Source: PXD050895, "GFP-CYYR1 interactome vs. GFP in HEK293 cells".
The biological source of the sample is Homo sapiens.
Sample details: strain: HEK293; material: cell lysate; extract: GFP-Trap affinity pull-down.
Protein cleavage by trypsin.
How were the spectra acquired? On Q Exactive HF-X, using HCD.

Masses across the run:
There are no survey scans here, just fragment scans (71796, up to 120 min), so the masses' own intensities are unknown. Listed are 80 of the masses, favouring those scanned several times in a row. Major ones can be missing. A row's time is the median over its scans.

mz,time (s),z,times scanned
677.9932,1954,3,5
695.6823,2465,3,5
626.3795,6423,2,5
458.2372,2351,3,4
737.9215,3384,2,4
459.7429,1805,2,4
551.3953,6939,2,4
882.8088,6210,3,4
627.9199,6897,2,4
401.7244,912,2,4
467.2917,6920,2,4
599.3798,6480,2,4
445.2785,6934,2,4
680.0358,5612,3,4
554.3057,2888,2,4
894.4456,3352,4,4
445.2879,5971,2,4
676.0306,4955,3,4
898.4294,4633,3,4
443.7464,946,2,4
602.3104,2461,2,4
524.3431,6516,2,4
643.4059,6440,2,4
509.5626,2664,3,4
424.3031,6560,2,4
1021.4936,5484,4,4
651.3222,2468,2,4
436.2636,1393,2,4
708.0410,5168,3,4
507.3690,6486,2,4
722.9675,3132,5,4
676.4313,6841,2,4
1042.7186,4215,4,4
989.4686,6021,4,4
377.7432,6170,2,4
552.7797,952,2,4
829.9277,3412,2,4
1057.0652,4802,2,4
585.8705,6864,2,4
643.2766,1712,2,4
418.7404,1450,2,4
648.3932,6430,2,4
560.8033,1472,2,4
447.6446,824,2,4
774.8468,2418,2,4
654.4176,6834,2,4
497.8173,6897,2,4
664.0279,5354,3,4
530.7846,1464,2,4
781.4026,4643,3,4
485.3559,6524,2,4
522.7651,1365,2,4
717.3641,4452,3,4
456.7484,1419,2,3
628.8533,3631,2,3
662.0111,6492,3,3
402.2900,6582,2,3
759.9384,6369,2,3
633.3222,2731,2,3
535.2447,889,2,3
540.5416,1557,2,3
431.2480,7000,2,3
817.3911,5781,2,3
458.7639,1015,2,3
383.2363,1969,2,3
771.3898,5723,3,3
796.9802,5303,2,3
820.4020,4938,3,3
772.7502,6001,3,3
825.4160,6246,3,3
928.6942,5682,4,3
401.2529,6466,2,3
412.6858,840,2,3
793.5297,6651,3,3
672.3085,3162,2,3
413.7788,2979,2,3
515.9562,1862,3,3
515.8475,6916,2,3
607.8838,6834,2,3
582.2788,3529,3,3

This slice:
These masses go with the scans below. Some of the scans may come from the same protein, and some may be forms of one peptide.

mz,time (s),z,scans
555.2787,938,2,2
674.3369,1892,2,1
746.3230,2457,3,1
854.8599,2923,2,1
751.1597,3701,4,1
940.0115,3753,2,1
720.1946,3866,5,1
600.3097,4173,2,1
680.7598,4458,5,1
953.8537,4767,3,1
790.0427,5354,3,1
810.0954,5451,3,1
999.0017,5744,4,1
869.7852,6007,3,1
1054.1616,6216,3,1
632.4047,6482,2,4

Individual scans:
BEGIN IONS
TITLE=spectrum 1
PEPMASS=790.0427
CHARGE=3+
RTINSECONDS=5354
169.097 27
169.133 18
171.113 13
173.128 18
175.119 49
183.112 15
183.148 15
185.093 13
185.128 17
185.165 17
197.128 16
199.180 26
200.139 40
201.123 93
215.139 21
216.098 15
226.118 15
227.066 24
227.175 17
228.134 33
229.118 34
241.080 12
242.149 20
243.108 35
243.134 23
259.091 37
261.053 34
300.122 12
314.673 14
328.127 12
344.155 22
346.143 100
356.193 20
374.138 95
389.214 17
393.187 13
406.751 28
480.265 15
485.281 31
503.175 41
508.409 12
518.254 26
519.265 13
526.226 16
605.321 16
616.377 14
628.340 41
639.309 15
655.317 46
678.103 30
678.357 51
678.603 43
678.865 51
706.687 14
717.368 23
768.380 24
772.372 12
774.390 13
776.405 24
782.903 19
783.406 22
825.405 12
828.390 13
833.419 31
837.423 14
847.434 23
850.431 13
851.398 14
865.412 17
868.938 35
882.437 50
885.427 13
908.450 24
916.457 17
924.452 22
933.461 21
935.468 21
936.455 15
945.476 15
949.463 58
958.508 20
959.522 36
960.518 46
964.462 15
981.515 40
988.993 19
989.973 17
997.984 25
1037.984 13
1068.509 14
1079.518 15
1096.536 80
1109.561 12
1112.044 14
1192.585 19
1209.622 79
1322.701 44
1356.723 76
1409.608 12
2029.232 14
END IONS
Explained peaks: [(389.214, "y(3)"), (518.254, "y(4)"), (655.317, "y(5)"), (882.437, "y(7)"), (981.515, "y(8)"), (1096.536, "y(9)"), (1209.622, "y(10)"), (605.321, "y(10)^2"), (1322.701, "y(11)"), (782.903, "y(13)^2"), (833.419, "y(14)^2"), (868.938, "y(15)^2"), (933.461, "y(16)^2"), (997.984, "y(17)^2"), (1112.044, "y(19)^2"), (261.053, "b(2)"), (374.138, "b(3)"), (503.175, "b(4)"), (865.412, "y(7)-NH3"), (1079.518, "y(9)-NH3"), (1192.585, "y(10)-NH3"), (717.368, "y(12)-NH3^2"), (774.390, "y(13)-NH3^2"), (924.452, "y(16)-H2O^2"), (988.993, "y(17)-H2O^2"), (346.143, "a(3)"), (344.155, "internal-TNQ"), (356.193, "internal-NQL"), (783.406, "y(13)^2+i")]
Interpretation: [Acetyl]-CDIEEATNQLLDVNLHENQK, 0.99
Source protein: tRNA (guanine(6)-N(2))-methyltransferase THUMP3 (THUMPD3, Q9BV44)

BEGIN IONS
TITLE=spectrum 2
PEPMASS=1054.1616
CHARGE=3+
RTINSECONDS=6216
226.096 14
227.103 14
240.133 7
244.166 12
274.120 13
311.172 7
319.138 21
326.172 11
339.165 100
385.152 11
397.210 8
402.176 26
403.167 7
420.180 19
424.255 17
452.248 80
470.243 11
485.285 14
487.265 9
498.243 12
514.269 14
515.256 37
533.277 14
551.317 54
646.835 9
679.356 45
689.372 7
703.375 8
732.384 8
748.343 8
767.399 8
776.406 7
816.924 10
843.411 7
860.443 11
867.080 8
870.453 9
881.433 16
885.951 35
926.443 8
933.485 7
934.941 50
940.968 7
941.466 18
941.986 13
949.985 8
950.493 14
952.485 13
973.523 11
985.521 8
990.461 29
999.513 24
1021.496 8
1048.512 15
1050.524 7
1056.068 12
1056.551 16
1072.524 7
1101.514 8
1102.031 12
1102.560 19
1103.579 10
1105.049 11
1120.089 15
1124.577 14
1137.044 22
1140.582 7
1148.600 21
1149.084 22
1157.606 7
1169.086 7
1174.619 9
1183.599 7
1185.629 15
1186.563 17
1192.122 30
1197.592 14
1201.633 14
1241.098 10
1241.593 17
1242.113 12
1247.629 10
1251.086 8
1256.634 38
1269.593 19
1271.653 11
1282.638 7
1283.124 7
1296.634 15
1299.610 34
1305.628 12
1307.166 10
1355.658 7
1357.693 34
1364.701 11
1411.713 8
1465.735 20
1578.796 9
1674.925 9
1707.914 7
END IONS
Explained peaks: none
Interpretation: unidentified

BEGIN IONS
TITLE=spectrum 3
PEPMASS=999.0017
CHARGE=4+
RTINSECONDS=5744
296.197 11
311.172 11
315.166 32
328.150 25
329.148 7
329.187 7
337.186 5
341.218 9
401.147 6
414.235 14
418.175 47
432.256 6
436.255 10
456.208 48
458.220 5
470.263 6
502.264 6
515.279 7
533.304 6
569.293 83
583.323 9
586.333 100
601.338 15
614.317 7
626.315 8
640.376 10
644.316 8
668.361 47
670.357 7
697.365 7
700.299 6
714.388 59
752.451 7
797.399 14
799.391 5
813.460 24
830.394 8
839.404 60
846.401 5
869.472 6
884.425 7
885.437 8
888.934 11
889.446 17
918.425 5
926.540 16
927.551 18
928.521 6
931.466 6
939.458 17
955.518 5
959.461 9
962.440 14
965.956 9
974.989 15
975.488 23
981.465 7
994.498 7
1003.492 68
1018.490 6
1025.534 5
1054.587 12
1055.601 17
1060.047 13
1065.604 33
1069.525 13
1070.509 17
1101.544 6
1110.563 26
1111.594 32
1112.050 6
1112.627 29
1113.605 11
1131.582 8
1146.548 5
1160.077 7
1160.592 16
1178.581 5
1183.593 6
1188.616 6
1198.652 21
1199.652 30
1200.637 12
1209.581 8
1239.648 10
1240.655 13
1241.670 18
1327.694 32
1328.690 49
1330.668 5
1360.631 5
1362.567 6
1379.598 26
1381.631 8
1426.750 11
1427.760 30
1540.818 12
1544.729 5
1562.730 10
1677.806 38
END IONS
Explained peaks: [(432.256, "y(3)"), (1677.806, "y(15)"), (839.404, "y(15)^2"), (888.934, "y(16)^2"), (939.458, "y(17)^2"), (974.989, "y(18)^2"), (1003.492, "y(19)^2"), (1060.047, "y(20)^2"), (1110.563, "y(21)^2"), (1160.077, "y(22)^2"), (315.166, "b(3)"), (414.235, "b(4)"), (515.279, "b(5)"), (644.316, "b(6)"), (959.461, "b(9)"), (1562.730, "y(14)-H2O"), (830.394, "y(15)-H2O^2"), (1101.544, "y(21)-H2O^2"), (1328.690, "y(25)-H2O^2"), (626.315, "b(6)-H2O"), (931.466, "a(9)"), (994.498, "prec-H2O^4"), (458.220, "internal-QVTE"), (975.488, "y(18)^2+i")]
Interpretation: SVQVTESDLGSESELLVTIGATVPTGFEQTAADEVREK, 0.90
Source protein: tRNA (guanine(6)-N(2))-methyltransferase THUMP3 (THUMPD3, Q9BV44)

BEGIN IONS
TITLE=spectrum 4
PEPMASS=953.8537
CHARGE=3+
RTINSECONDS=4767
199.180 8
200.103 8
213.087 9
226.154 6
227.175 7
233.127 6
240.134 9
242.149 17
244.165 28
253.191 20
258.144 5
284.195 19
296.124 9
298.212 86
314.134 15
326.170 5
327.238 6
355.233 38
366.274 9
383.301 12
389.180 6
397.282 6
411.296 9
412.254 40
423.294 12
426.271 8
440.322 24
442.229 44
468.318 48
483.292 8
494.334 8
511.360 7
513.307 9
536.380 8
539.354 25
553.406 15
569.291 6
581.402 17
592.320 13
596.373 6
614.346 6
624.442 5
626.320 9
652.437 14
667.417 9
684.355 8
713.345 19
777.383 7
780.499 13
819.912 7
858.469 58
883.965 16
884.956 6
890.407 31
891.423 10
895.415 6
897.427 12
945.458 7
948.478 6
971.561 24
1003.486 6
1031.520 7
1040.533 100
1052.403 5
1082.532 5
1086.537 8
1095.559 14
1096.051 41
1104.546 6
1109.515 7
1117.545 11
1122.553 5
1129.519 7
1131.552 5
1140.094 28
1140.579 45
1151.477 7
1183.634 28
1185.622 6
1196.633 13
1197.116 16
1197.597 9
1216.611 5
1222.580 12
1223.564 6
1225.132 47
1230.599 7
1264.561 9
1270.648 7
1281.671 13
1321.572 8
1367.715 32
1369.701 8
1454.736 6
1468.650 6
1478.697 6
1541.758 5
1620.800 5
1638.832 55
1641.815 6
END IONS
Explained peaks: [(244.165, "y(2)"), (412.254, "y(4)"), (513.307, "y(5)"), (614.346, "y(6)"), (858.469, "y(8)"), (971.561, "y(9)"), (1183.634, "y(11)"), (592.320, "y(11)^2"), (1270.648, "y(12)"), (1367.715, "y(13)"), (684.355, "y(13)^2"), (1454.736, "y(14)"), (1541.758, "y(15)"), (1638.832, "y(16)"), (819.912, "y(16)^2"), (883.965, "y(17)^2"), (948.478, "y(18)^2"), (1040.533, "y(20)^2"), (1104.546, "y(21)^2"), (1140.094, "y(22)^2"), (1196.633, "y(23)^2"), (1225.132, "y(24)^2"), (1281.671, "y(25)^2"), (298.212, "b(3)"), (411.296, "b(4)"), (468.318, "b(5)"), (581.402, "b(6)"), (652.437, "b(7)"), (780.499, "b(8)"), (226.154, "y(2)-H2O"), (1620.800, "y(16)-H2O"), (1031.520, "y(20)-H2O^2"), (1095.559, "y(21)-H2O^2"), (1096.051, "y(21)-NH3^2"), (1131.552, "y(22)-NH3^2"), (1216.611, "y(24)-NH3^2"), (383.301, "a(4)"), (440.322, "a(5)"), (553.406, "a(6)"), (624.442, "a(7)"), (199.180, "internal-LL-CO"), (200.103, "internal-AQ"), (213.087, "internal-PD"), (227.175, "internal-LL"), (240.134, "internal-EK-H2O"), (242.149, "internal-GLA"), (258.144, "internal-EK"), (284.195, "internal-LLG"), (296.124, "internal-PSE-H2O"), (314.134, "internal-PSE"), (326.170, "internal-PDL"), (355.233, "internal-ALLG"), (397.282, "internal-LLGL"), (442.229, "internal-PSEK")]
Interpretation: LALLGLAQPSEKPSSPSPDLPFTTPAPK, 0.99
Source protein: Cyanocobalamin reductase / alkylcobalamin dealkylase (MMACHC, Q9Y4U1)

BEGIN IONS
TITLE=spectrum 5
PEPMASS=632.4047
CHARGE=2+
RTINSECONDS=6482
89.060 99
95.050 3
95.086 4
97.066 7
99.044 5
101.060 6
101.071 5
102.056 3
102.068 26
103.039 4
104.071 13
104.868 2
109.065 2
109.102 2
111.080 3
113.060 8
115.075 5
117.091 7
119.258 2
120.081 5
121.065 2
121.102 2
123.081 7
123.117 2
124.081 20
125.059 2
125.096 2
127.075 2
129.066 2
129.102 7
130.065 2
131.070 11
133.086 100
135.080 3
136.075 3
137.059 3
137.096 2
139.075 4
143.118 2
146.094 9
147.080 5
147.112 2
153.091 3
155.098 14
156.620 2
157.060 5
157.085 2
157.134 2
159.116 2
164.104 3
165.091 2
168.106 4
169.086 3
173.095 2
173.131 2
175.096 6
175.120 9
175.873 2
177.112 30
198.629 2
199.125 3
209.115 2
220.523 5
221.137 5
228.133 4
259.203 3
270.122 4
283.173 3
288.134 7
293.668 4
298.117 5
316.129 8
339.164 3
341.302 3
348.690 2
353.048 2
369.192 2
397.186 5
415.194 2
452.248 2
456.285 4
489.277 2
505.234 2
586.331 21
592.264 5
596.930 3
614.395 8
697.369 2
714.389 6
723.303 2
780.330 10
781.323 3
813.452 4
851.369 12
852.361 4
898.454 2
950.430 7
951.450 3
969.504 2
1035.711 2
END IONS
Explained peaks: none
Interpretation: unassigned

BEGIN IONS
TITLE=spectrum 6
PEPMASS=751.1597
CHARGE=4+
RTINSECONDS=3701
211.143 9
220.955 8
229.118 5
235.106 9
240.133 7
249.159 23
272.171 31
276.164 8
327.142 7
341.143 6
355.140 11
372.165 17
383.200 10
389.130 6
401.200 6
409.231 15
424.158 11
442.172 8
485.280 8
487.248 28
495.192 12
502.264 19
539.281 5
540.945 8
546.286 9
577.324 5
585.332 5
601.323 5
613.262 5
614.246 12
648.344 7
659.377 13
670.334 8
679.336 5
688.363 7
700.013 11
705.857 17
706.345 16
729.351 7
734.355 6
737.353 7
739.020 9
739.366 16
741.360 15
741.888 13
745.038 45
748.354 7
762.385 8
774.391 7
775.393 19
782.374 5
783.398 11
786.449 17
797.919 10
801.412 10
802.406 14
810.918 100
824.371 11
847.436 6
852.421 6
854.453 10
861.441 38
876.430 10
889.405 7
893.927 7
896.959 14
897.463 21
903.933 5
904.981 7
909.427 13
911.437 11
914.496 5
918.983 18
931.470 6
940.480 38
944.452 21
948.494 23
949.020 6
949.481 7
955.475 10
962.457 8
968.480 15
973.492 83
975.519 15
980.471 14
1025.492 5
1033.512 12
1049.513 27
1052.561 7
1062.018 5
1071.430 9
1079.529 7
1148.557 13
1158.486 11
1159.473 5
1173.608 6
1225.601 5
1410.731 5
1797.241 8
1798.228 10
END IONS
Explained peaks: [(648.344, "y(10)^2"), (705.857, "y(11)^2"), (797.919, "y(13)^2"), (854.453, "y(14)^2"), (918.983, "y(15)^2"), (975.519, "y(16)^2"), (585.332, "b(5)"), (1052.561, "b(9)")]
Interpretation: VRESLPELQIEIIADYEVHPNRRPK, 0.90
Source protein: Cyanocobalamin reductase / alkylcobalamin dealkylase (MMACHC, Q9Y4U1)
Likely also present: LASEPQDPAAVSLPTSSVPETR (3+), giving y(2) 276.164, b(4) 401.200, y(5) 601.323, y(8) 876.430, b(9) 909.427, b(11) 1079.529

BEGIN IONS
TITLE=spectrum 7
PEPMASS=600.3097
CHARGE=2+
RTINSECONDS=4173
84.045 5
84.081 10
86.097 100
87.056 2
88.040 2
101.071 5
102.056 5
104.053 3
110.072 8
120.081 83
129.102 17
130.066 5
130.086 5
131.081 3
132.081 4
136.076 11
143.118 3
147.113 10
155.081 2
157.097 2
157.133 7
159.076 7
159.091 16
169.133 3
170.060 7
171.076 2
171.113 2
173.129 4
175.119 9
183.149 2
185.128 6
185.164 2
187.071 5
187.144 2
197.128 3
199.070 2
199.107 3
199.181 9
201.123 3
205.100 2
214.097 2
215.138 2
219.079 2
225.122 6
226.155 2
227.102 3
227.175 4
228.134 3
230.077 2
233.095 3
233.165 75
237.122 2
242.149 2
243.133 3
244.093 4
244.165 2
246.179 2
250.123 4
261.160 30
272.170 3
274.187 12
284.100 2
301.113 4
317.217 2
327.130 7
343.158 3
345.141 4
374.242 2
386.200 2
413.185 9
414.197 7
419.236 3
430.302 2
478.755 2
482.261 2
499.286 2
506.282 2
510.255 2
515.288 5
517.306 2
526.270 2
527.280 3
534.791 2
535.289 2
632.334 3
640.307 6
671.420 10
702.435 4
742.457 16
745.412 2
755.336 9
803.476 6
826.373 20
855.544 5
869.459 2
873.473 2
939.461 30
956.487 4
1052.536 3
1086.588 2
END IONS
Explained peaks: [(147.113, "y(1)"), (250.123, "y(2)"), (413.185, "y(3)"), (526.270, "y(4)"), (640.307, "y(5)"), (755.336, "y(6)"), (826.373, "y(7)"), (939.461, "y(8)"), (1052.536, "y(9)"), (261.160, "b(2)"), (374.242, "b(3)"), (129.102, "y(1)-H2O"), (130.086, "y(1)-NH3"), (233.095, "y(2)-NH3"), (233.165, "a(2)"), (157.133, "internal-LA-CO"), (159.076, "internal-AD-CO"), (185.128, "internal-LA"), (187.071, "internal-AD"), (199.181, "internal-LL-CO"), (227.175, "internal-LL"), (228.134, "internal-NL"), (230.077, "internal-DN"), (301.113, "internal-ADN"), (343.158, "internal-DNL"), (414.197, "internal-LADN"), (84.081, "Imm-K-NH3"), (86.097, "Imm-L/I"), (87.056, "Imm-N"), (88.040, "Imm-D"), (120.081, "Imm-F"), (136.076, "Imm-Y")]
Interpretation: FLLADNLYCK, 0.99
Source protein: Prefoldin subunit 3 (VBP1, P61758)

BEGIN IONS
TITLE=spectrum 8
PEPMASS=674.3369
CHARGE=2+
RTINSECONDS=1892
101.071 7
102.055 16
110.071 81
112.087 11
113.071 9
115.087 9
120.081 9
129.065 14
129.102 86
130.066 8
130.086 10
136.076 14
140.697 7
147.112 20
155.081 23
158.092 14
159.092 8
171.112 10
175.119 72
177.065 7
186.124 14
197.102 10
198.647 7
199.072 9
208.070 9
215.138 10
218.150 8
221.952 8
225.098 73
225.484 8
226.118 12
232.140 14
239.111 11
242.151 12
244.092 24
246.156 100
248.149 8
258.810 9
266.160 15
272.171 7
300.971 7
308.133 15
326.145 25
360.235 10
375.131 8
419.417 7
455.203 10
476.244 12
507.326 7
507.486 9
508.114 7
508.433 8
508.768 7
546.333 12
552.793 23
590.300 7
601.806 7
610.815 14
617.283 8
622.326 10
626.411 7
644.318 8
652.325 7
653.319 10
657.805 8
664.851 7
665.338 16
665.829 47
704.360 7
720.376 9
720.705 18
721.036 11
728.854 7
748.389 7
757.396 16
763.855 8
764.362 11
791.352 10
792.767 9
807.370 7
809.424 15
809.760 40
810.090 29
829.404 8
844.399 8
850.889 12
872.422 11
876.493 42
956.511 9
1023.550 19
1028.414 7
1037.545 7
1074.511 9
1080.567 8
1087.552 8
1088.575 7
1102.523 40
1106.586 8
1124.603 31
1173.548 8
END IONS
Explained peaks: [(175.119, "y(1)"), (246.156, "y(2)"), (476.244, "y(4)"), (704.360, "y(6)"), (552.793, "y(9)^2"), (244.092, "b(2)"), (375.131, "b(3)"), (644.318, "b(5)"), (872.422, "b(7)"), (1102.523, "b(9)"), (1173.548, "b(10)"), (158.092, "y(1)-NH3"), (956.511, "y(8)-NH3"), (1087.552, "y(9)-NH3"), (665.338, "prec-H2O^2"), (665.829, "prec-NH3^2"), (102.055, "Imm-E"), (112.087, "Imm-R-NH3")]
Interpretation: NEMLRVETEAR, 0.99
Source protein: ATPase family AAA domain-containing protein 3B (ATAD3B, Q5T9A4)

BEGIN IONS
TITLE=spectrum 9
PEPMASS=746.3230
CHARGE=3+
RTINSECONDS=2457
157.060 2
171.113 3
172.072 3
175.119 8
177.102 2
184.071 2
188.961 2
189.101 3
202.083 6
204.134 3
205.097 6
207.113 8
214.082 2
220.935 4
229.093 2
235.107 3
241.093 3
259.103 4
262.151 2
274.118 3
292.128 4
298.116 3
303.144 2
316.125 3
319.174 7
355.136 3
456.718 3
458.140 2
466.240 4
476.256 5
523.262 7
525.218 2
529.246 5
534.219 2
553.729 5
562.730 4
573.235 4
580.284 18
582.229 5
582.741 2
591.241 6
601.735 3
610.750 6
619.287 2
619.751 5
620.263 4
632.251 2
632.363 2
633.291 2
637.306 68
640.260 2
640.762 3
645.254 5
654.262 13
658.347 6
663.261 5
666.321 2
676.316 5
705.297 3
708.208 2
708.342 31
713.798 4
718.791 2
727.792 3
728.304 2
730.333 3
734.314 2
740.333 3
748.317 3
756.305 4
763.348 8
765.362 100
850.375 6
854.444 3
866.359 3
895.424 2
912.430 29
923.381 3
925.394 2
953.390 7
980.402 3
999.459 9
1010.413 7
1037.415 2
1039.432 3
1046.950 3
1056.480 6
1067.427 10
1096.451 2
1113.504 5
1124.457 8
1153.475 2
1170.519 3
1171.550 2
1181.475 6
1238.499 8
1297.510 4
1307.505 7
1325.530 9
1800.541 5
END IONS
Explained peaks: [(175.119, "y(1)"), (262.151, "y(2)"), (319.174, "y(3)"), (466.240, "y(4)"), (523.262, "y(5)"), (580.284, "y(6)"), (637.306, "y(7)"), (708.342, "y(8)"), (765.362, "y(9)"), (912.430, "y(10)"), (456.718, "y(10)^2"), (999.459, "y(11)"), (1056.480, "y(12)"), (1113.504, "y(13)"), (1170.519, "y(14)"), (1046.950, "y(25)^2"), (202.083, "b(3)"), (259.103, "b(4)"), (316.125, "b(5)"), (529.246, "b(7)"), (676.316, "b(8)"), (763.348, "b(9)"), (850.375, "b(10)"), (953.390, "b(11)"), (1010.413, "b(12)"), (1067.427, "b(13)"), (534.219, "b(13)^2"), (1124.457, "b(14)"), (562.730, "b(14)^2"), (1181.475, "b(15)"), (591.241, "b(15)^2"), (1238.499, "b(16)"), (619.751, "b(16)^2"), (1325.530, "b(17)"), (663.261, "b(17)^2"), (619.287, "y(7)-H2O"), (184.071, "b(3)-H2O"), (241.093, "b(4)-H2O"), (298.116, "b(5)-H2O"), (355.136, "b(6)-H2O"), (525.218, "b(13)-H2O^2"), (553.729, "b(14)-H2O^2"), (582.229, "b(15)-H2O^2"), (610.750, "b(16)-H2O^2"), (1307.505, "b(17)-H2O"), (654.262, "b(17)-H2O^2"), (727.792, "b(18)-H2O^2"), (756.305, "b(19)-H2O^2"), (925.394, "a(11)"), (1039.432, "a(13)"), (1096.451, "a(14)"), (1153.475, "a(15)"), (172.072, "internal-GGG"), (177.102, "internal-FG-CO"), (205.097, "internal-FG"), (207.113, "internal-FS-CO"), (229.093, "internal-GGGG"), (235.107, "internal-FS"), (274.118, "internal-GSF-H2O"), (292.128, "internal-GSF")]
Interpretation: SGGGGGRFSSCGGGGGSFGAGGGFGSR, 0.99
Source protein: Keratin, type II cytoskeletal 1 (KRT1, P04264) (or a close relative), a common contaminant

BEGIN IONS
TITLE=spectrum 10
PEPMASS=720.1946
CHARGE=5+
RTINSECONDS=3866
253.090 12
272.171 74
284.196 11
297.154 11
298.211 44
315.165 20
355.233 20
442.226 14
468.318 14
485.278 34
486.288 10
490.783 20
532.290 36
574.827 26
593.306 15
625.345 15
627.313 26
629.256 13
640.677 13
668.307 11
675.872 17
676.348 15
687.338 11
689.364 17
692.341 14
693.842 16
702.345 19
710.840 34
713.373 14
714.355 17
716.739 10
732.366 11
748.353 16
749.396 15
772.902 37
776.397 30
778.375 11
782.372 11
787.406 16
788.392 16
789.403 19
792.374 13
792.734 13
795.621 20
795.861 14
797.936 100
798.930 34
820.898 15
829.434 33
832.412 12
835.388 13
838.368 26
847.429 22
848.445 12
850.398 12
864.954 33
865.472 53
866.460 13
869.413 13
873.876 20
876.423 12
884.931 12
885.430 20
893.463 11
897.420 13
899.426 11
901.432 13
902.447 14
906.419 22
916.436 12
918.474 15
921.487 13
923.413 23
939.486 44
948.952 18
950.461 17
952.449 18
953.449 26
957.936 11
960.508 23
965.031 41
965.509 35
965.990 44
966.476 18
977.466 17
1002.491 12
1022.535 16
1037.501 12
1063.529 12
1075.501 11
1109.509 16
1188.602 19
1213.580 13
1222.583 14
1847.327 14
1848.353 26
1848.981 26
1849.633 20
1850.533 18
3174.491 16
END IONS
Explained peaks: [(627.313, "y(6)"), (490.783, "y(9)^2"), (574.827, "y(11)^2"), (625.345, "y(12)^2"), (675.872, "y(13)^2"), (749.396, "y(14)^2"), (797.936, "y(15)^2"), (532.290, "y(15)^3"), (960.508, "y(18)^2"), (640.677, "y(18)^3"), (939.486, "y(27)^3"), (298.211, "b(3)"), (468.318, "b(5)")]
Interpretation: LALLGLAQPSEKPSSPSPDLPFTTPAPKKPGNPSR picked at isotope +1, 0.85; else other, 0.15
Source protein: Cyanocobalamin reductase / alkylcobalamin dealkylase (MMACHC, Q9Y4U1)

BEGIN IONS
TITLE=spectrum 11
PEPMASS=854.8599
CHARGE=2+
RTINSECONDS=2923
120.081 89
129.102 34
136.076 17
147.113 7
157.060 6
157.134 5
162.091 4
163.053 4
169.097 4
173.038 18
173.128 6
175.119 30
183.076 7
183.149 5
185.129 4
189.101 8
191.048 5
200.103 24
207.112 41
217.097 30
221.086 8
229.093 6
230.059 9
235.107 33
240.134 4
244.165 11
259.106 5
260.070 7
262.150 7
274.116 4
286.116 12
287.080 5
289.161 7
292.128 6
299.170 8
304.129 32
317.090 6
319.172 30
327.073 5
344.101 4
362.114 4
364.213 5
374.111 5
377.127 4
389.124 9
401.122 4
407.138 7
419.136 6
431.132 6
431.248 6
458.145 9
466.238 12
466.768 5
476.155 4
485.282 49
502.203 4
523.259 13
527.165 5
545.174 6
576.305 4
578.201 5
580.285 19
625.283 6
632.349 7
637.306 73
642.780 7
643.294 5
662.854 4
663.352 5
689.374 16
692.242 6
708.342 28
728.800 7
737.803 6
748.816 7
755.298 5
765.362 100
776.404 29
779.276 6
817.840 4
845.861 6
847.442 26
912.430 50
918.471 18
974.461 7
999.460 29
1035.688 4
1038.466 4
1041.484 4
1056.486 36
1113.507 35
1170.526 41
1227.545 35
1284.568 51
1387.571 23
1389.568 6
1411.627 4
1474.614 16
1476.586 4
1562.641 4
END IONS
Compared with scan 9, the neutral mass is about 528.24 Da lighter. Recurring here: that scan's y(7), y(8), y(9), y(10), y(11), y(12), y(13) and y(14). Moved by the same mass: scan 9's b(9) to 235.107 (b(2) here).
Explained peaks: [(175.119, "y(1)"), (262.150, "y(2)"), (319.172, "y(3)"), (466.238, "y(4)"), (523.259, "y(5)"), (580.285, "y(6)"), (637.306, "y(7)"), (708.342, "y(8)"), (765.362, "y(9)"), (912.430, "y(10)"), (999.460, "y(11)"), (1056.486, "y(12)"), (1113.507, "y(13)"), (1170.526, "y(14)"), (1227.545, "y(15)"), (1284.568, "y(16)"), (642.780, "y(16)^2"), (1387.571, "y(17)"), (1474.614, "y(18)"), (737.803, "y(18)^2"), (235.107, "b(2)"), (1038.466, "y(12)-H2O"), (728.800, "y(18)-H2O^2"), (217.097, "b(2)-H2O"), (304.129, "b(3)-H2O"), (407.138, "b(4)-H2O"), (578.201, "b(7)-H2O"), (692.242, "b(9)-H2O"), (779.276, "b(10)-H2O"), (207.112, "a(2)"), (845.861, "prec-H2O^2"), (163.053, "internal-SC-CO"), (173.038, "internal-SC-H2O"), (191.048, "internal-SC"), (229.093, "internal-GGGG"), (274.116, "internal-GSF-H2O"), (292.128, "internal-GSF"), (120.081, "Imm-F")]
Interpretation: FSSCGGGGGSFGAGGGFGSR, 0.99
Source protein: Keratin, type II cytoskeletal 1 (KRT1, P04264) (or a close relative), a common contaminant

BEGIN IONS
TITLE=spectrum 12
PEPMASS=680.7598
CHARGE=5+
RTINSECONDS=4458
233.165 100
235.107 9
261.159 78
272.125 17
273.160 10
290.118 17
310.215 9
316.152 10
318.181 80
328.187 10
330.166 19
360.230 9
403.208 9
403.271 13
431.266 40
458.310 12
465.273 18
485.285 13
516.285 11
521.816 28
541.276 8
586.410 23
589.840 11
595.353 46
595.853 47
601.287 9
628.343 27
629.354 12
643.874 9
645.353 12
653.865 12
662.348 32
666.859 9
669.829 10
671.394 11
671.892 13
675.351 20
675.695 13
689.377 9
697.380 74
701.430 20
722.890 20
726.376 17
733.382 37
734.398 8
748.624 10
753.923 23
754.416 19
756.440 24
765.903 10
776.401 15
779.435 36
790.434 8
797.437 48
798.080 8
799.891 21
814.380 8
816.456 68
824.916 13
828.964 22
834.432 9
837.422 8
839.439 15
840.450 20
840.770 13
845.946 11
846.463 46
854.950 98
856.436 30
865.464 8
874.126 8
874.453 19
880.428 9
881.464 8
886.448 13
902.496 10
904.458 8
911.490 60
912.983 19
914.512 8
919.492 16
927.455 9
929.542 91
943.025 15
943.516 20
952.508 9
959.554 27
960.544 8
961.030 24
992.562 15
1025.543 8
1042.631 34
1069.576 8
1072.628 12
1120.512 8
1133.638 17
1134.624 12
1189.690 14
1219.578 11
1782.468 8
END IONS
Explained peaks: [(628.343, "y(5)"), (756.440, "y(6)"), (992.562, "y(8)"), (589.840, "y(10)^2"), (653.865, "y(11)^2"), (697.380, "y(12)^2"), (753.923, "y(13)^2"), (797.437, "y(14)^2"), (854.950, "y(15)^2"), (911.490, "y(16)^2"), (961.030, "y(17)^2"), (1025.543, "y(18)^2"), (837.422, "y(23)^3"), (261.159, "b(2)"), (360.230, "b(3)"), (645.353, "y(11)-NH3^2"), (845.946, "y(15)-H2O^2"), (902.496, "y(16)-H2O^2"), (952.508, "y(17)-NH3^2"), (233.165, "a(2)"), (316.152, "internal-SEV"), (328.187, "internal-VLD")]
Interpretation: FLVSVSKENSTASEVLDSLSQSVHVKPENLR, 0.99
Source protein: Ubiquitin carboxyl-terminal hydrolase 19 (USP19, O94966)
Likely also present: GLFIIDDKGILR (2+), giving b(3) 318.181, b(4) 431.266, y(4) 458.310, y(6) 701.430, y(7) 816.456, y(8) 929.542, y(9) 1042.631, y(10) 1189.690

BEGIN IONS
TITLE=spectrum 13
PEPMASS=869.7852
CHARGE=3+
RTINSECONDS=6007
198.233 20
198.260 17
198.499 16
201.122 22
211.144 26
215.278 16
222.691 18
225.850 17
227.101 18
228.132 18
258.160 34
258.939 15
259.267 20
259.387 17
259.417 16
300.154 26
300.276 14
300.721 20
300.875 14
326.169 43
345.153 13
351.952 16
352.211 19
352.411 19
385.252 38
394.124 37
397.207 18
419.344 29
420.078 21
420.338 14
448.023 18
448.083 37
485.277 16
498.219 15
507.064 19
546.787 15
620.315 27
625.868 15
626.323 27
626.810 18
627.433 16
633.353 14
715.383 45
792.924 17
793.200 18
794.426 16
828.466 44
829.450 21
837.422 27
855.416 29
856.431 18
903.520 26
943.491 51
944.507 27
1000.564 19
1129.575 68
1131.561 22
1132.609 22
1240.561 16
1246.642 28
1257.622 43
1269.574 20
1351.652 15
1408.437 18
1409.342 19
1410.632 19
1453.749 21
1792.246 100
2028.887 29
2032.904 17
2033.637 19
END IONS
Explained peaks: [(385.252, "y(3)"), (715.383, "y(6)"), (828.466, "y(7)"), (943.491, "y(8)"), (1129.575, "y(9)"), (1257.622, "y(10)"), (855.416, "b(8)"), (626.323, "b(12)^2"), (620.315, "y(10)-H2O^2"), (837.422, "b(8)-H2O"), (300.154, "internal-IDA"), (326.169, "internal-PID"), (397.207, "internal-PIDA")]
Interpretation: EGKPSWGLPIDAVQWDICNLPLR, 0.90
Source protein: tRNA (guanine(6)-N(2))-methyltransferase THUMP3 (THUMPD3, Q9BV44)

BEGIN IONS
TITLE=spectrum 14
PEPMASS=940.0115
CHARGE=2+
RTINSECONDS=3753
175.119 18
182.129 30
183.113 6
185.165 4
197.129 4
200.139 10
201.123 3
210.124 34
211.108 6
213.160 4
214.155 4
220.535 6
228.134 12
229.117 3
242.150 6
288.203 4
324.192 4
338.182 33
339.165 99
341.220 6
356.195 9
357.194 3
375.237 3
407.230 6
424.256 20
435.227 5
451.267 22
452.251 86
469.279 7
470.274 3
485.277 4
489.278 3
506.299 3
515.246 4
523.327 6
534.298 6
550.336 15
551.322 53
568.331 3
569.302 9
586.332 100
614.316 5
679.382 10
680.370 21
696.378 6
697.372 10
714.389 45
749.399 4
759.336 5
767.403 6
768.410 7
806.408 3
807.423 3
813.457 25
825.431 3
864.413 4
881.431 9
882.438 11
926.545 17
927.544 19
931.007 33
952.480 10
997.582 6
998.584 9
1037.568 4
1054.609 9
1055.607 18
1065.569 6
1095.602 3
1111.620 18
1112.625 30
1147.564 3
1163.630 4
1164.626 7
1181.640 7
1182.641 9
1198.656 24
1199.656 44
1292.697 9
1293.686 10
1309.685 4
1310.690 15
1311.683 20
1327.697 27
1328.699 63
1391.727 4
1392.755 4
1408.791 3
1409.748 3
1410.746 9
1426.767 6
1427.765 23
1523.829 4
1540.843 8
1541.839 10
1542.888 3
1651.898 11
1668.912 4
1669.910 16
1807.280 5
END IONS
Explained peaks: [(175.119, "y(1)"), (288.203, "y(2)"), (1409.748, "y(11)"), (228.134, "b(2)"), (356.195, "b(3)"), (469.279, "b(4)"), (1391.727, "y(11)-H2O"), (696.378, "y(11)-H2O^2"), (210.124, "b(2)-H2O"), (211.108, "b(2)-NH3"), (338.182, "b(3)-H2O"), (339.165, "b(3)-NH3"), (451.267, "b(4)-H2O"), (452.251, "b(4)-NH3"), (1311.683, "b(11)-NH3"), (200.139, "a(2)"), (931.007, "prec-NH3^2"), (341.220, "internal-VQL"), (1410.746, "y(11)+i")]
Interpretation: QVQLEKTELKMDFLR picked at isotope +1, 0.40; else other, 0.60
Source protein: Dachshund homolog 1 (DACH1, Q9UI36), if the peptide is right

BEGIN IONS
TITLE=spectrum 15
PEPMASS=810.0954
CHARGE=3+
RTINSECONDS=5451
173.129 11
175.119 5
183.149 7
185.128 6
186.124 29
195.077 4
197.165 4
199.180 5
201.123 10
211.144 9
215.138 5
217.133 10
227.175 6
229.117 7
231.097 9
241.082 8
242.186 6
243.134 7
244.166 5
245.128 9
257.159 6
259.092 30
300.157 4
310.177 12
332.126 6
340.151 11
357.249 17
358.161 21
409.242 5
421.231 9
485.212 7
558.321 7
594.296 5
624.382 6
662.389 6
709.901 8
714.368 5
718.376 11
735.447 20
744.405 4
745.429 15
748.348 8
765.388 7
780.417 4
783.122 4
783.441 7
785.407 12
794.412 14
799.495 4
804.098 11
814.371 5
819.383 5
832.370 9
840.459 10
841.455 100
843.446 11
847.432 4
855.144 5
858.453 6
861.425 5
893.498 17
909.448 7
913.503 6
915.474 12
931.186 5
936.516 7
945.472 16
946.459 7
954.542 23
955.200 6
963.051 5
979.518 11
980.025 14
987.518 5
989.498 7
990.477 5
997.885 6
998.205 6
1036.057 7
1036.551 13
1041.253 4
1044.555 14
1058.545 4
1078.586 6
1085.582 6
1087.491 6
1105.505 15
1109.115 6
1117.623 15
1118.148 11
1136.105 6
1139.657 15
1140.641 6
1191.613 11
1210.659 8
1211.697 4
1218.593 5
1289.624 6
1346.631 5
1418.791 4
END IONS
Explained peaks: [(357.249, "y(3)"), (558.321, "y(5)"), (744.405, "y(6)"), (841.455, "y(7)"), (421.231, "y(7)^2"), (954.542, "y(8)"), (1139.657, "y(10)"), (662.389, "y(12)^2"), (915.474, "y(16)^2"), (1036.057, "y(18)^2"), (1085.582, "y(19)^2"), (259.092, "b(2)"), (358.161, "b(3)"), (714.368, "b(6)"), (861.425, "b(7)"), (990.477, "b(8)"), (1105.505, "b(9)"), (1218.593, "b(10)"), (1289.624, "b(11)"), (1346.631, "b(12)"), (794.412, "b(14)^2"), (242.186, "y(2)-H2O"), (936.516, "y(8)-H2O"), (241.082, "b(2)-H2O"), (340.151, "b(3)-H2O"), (1087.491, "b(9)-H2O"), (785.407, "b(14)-H2O^2"), (231.097, "a(2)"), (804.098, "prec-H2O^3"), (183.149, "internal-LP-CO"), (185.128, "internal-LA"), (186.124, "internal-GK"), (201.123, "internal-EV-CO"), (211.144, "internal-LP"), (229.117, "internal-EV"), (257.159, "internal-AGK"), (300.157, "internal-DLA"), (485.212, "internal-PWSN"), (1036.551, "y(18)^2+i")]
Interpretation: EEVLKDFEDLAGKLPWSNPLK, 0.99
Source protein: tRNA (guanine(6)-N(2))-methyltransferase THUMP3 (THUMPD3, Q9BV44)

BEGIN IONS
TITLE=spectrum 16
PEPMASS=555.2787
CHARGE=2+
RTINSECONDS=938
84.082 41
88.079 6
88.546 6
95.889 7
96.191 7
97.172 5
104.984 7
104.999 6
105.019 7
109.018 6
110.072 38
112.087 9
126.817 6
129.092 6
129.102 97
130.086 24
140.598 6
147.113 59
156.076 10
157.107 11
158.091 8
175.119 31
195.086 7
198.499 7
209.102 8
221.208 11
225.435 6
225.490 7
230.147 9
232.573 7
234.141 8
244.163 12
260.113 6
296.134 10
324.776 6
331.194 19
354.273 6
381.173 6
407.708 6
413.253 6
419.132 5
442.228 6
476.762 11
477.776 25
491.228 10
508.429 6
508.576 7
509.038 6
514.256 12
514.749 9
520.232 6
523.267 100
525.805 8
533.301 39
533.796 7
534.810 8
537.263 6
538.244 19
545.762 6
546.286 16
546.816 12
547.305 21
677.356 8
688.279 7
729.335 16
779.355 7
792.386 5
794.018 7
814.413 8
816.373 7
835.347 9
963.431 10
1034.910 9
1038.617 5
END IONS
Explained peaks: [(147.113, "y(1)"), (234.141, "y(2)"), (331.194, "y(3)"), (677.356, "y(6)"), (814.413, "y(7)"), (407.708, "y(7)^2"), (296.134, "b(3)"), (779.355, "b(7)"), (963.431, "b(9)"), (129.102, "y(1)-H2O"), (130.086, "y(1)-NH3"), (442.228, "y(4)-NH3"), (381.173, "b(7)-H2O^2"), (110.072, "Imm-H")]
Interpretation: GTHHAFQPSK, 0.98
Source protein: Ubiquitin carboxyl-terminal hydrolase 19 (USP19, O94966)

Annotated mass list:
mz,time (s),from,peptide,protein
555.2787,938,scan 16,GTHHAFQPSK,USP19
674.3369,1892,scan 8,NEMLRVETEAR,ATAD3B
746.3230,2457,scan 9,SGGGGGRFSSCGGGGGSFGAGGGFGSR,"KRT1 (or a close relative), a contaminant"
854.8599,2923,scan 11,FSSCGGGGGSFGAGGGFGSR,"KRT1 (or a close relative), a contaminant"
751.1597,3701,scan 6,VRESLPELQIEIIADYEVHPNRRPK,MMACHC
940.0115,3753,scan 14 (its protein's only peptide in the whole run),QVQLEKTELKMDFLR picked at isotope +1 (only a guess),"DACH1, if the peptide is right (rests on one peptide)"
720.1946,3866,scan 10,LALLGLAQPSEKPSSPSPDLPFTTPAPKKPGNPSR picked at isotope +1,MMACHC
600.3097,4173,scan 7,FLLADNLYCK,VBP1
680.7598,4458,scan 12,FLVSVSKENSTASEVLDSLSQSVHVKPENLR,USP19
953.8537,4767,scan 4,LALLGLAQPSEKPSSPSPDLPFTTPAPK,MMACHC
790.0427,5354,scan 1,[Acetyl]-CDIEEATNQLLDVNLHENQK,THUMPD3
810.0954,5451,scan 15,EEVLKDFEDLAGKLPWSNPLK,THUMPD3
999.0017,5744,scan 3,SVQVTESDLGSESELLVTIGATVPTGFEQTAADEVREK,THUMPD3
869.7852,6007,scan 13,EGKPSWGLPIDAVQWDICNLPLR,THUMPD3
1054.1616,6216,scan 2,no label,-
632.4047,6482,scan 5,no label,-

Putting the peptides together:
- Scans 1, 3, 13 and 15: 4 peptides of tRNA (guanine(6)-N(2))-methyltransferase THUMP3 (THUMPD3, Q9BV44). These scans cover residues 2-59, 111-131 and 374-396 of its 507 residues.
- Scans 4, 6 and 10: 3 peptides of Cyanocobalamin reductase / alkylcobalamin dealkylase (MMACHC, Q9Y4U1). These scans cover residues 90-114 and 231-265 of its 282 residues.
- Scans 9 and 11: 2 peptides of Keratin, type II cytoskeletal 1 (KRT1, P04264), a common contaminant. These scans cover residues 39-65 of its 644 residues.
- Scans 12 and 16: 2 peptides of Ubiquitin carboxyl-terminal hydrolase 19 (USP19, O94966). These scans cover residues 560-569 and 699-729 of its 1318 residues.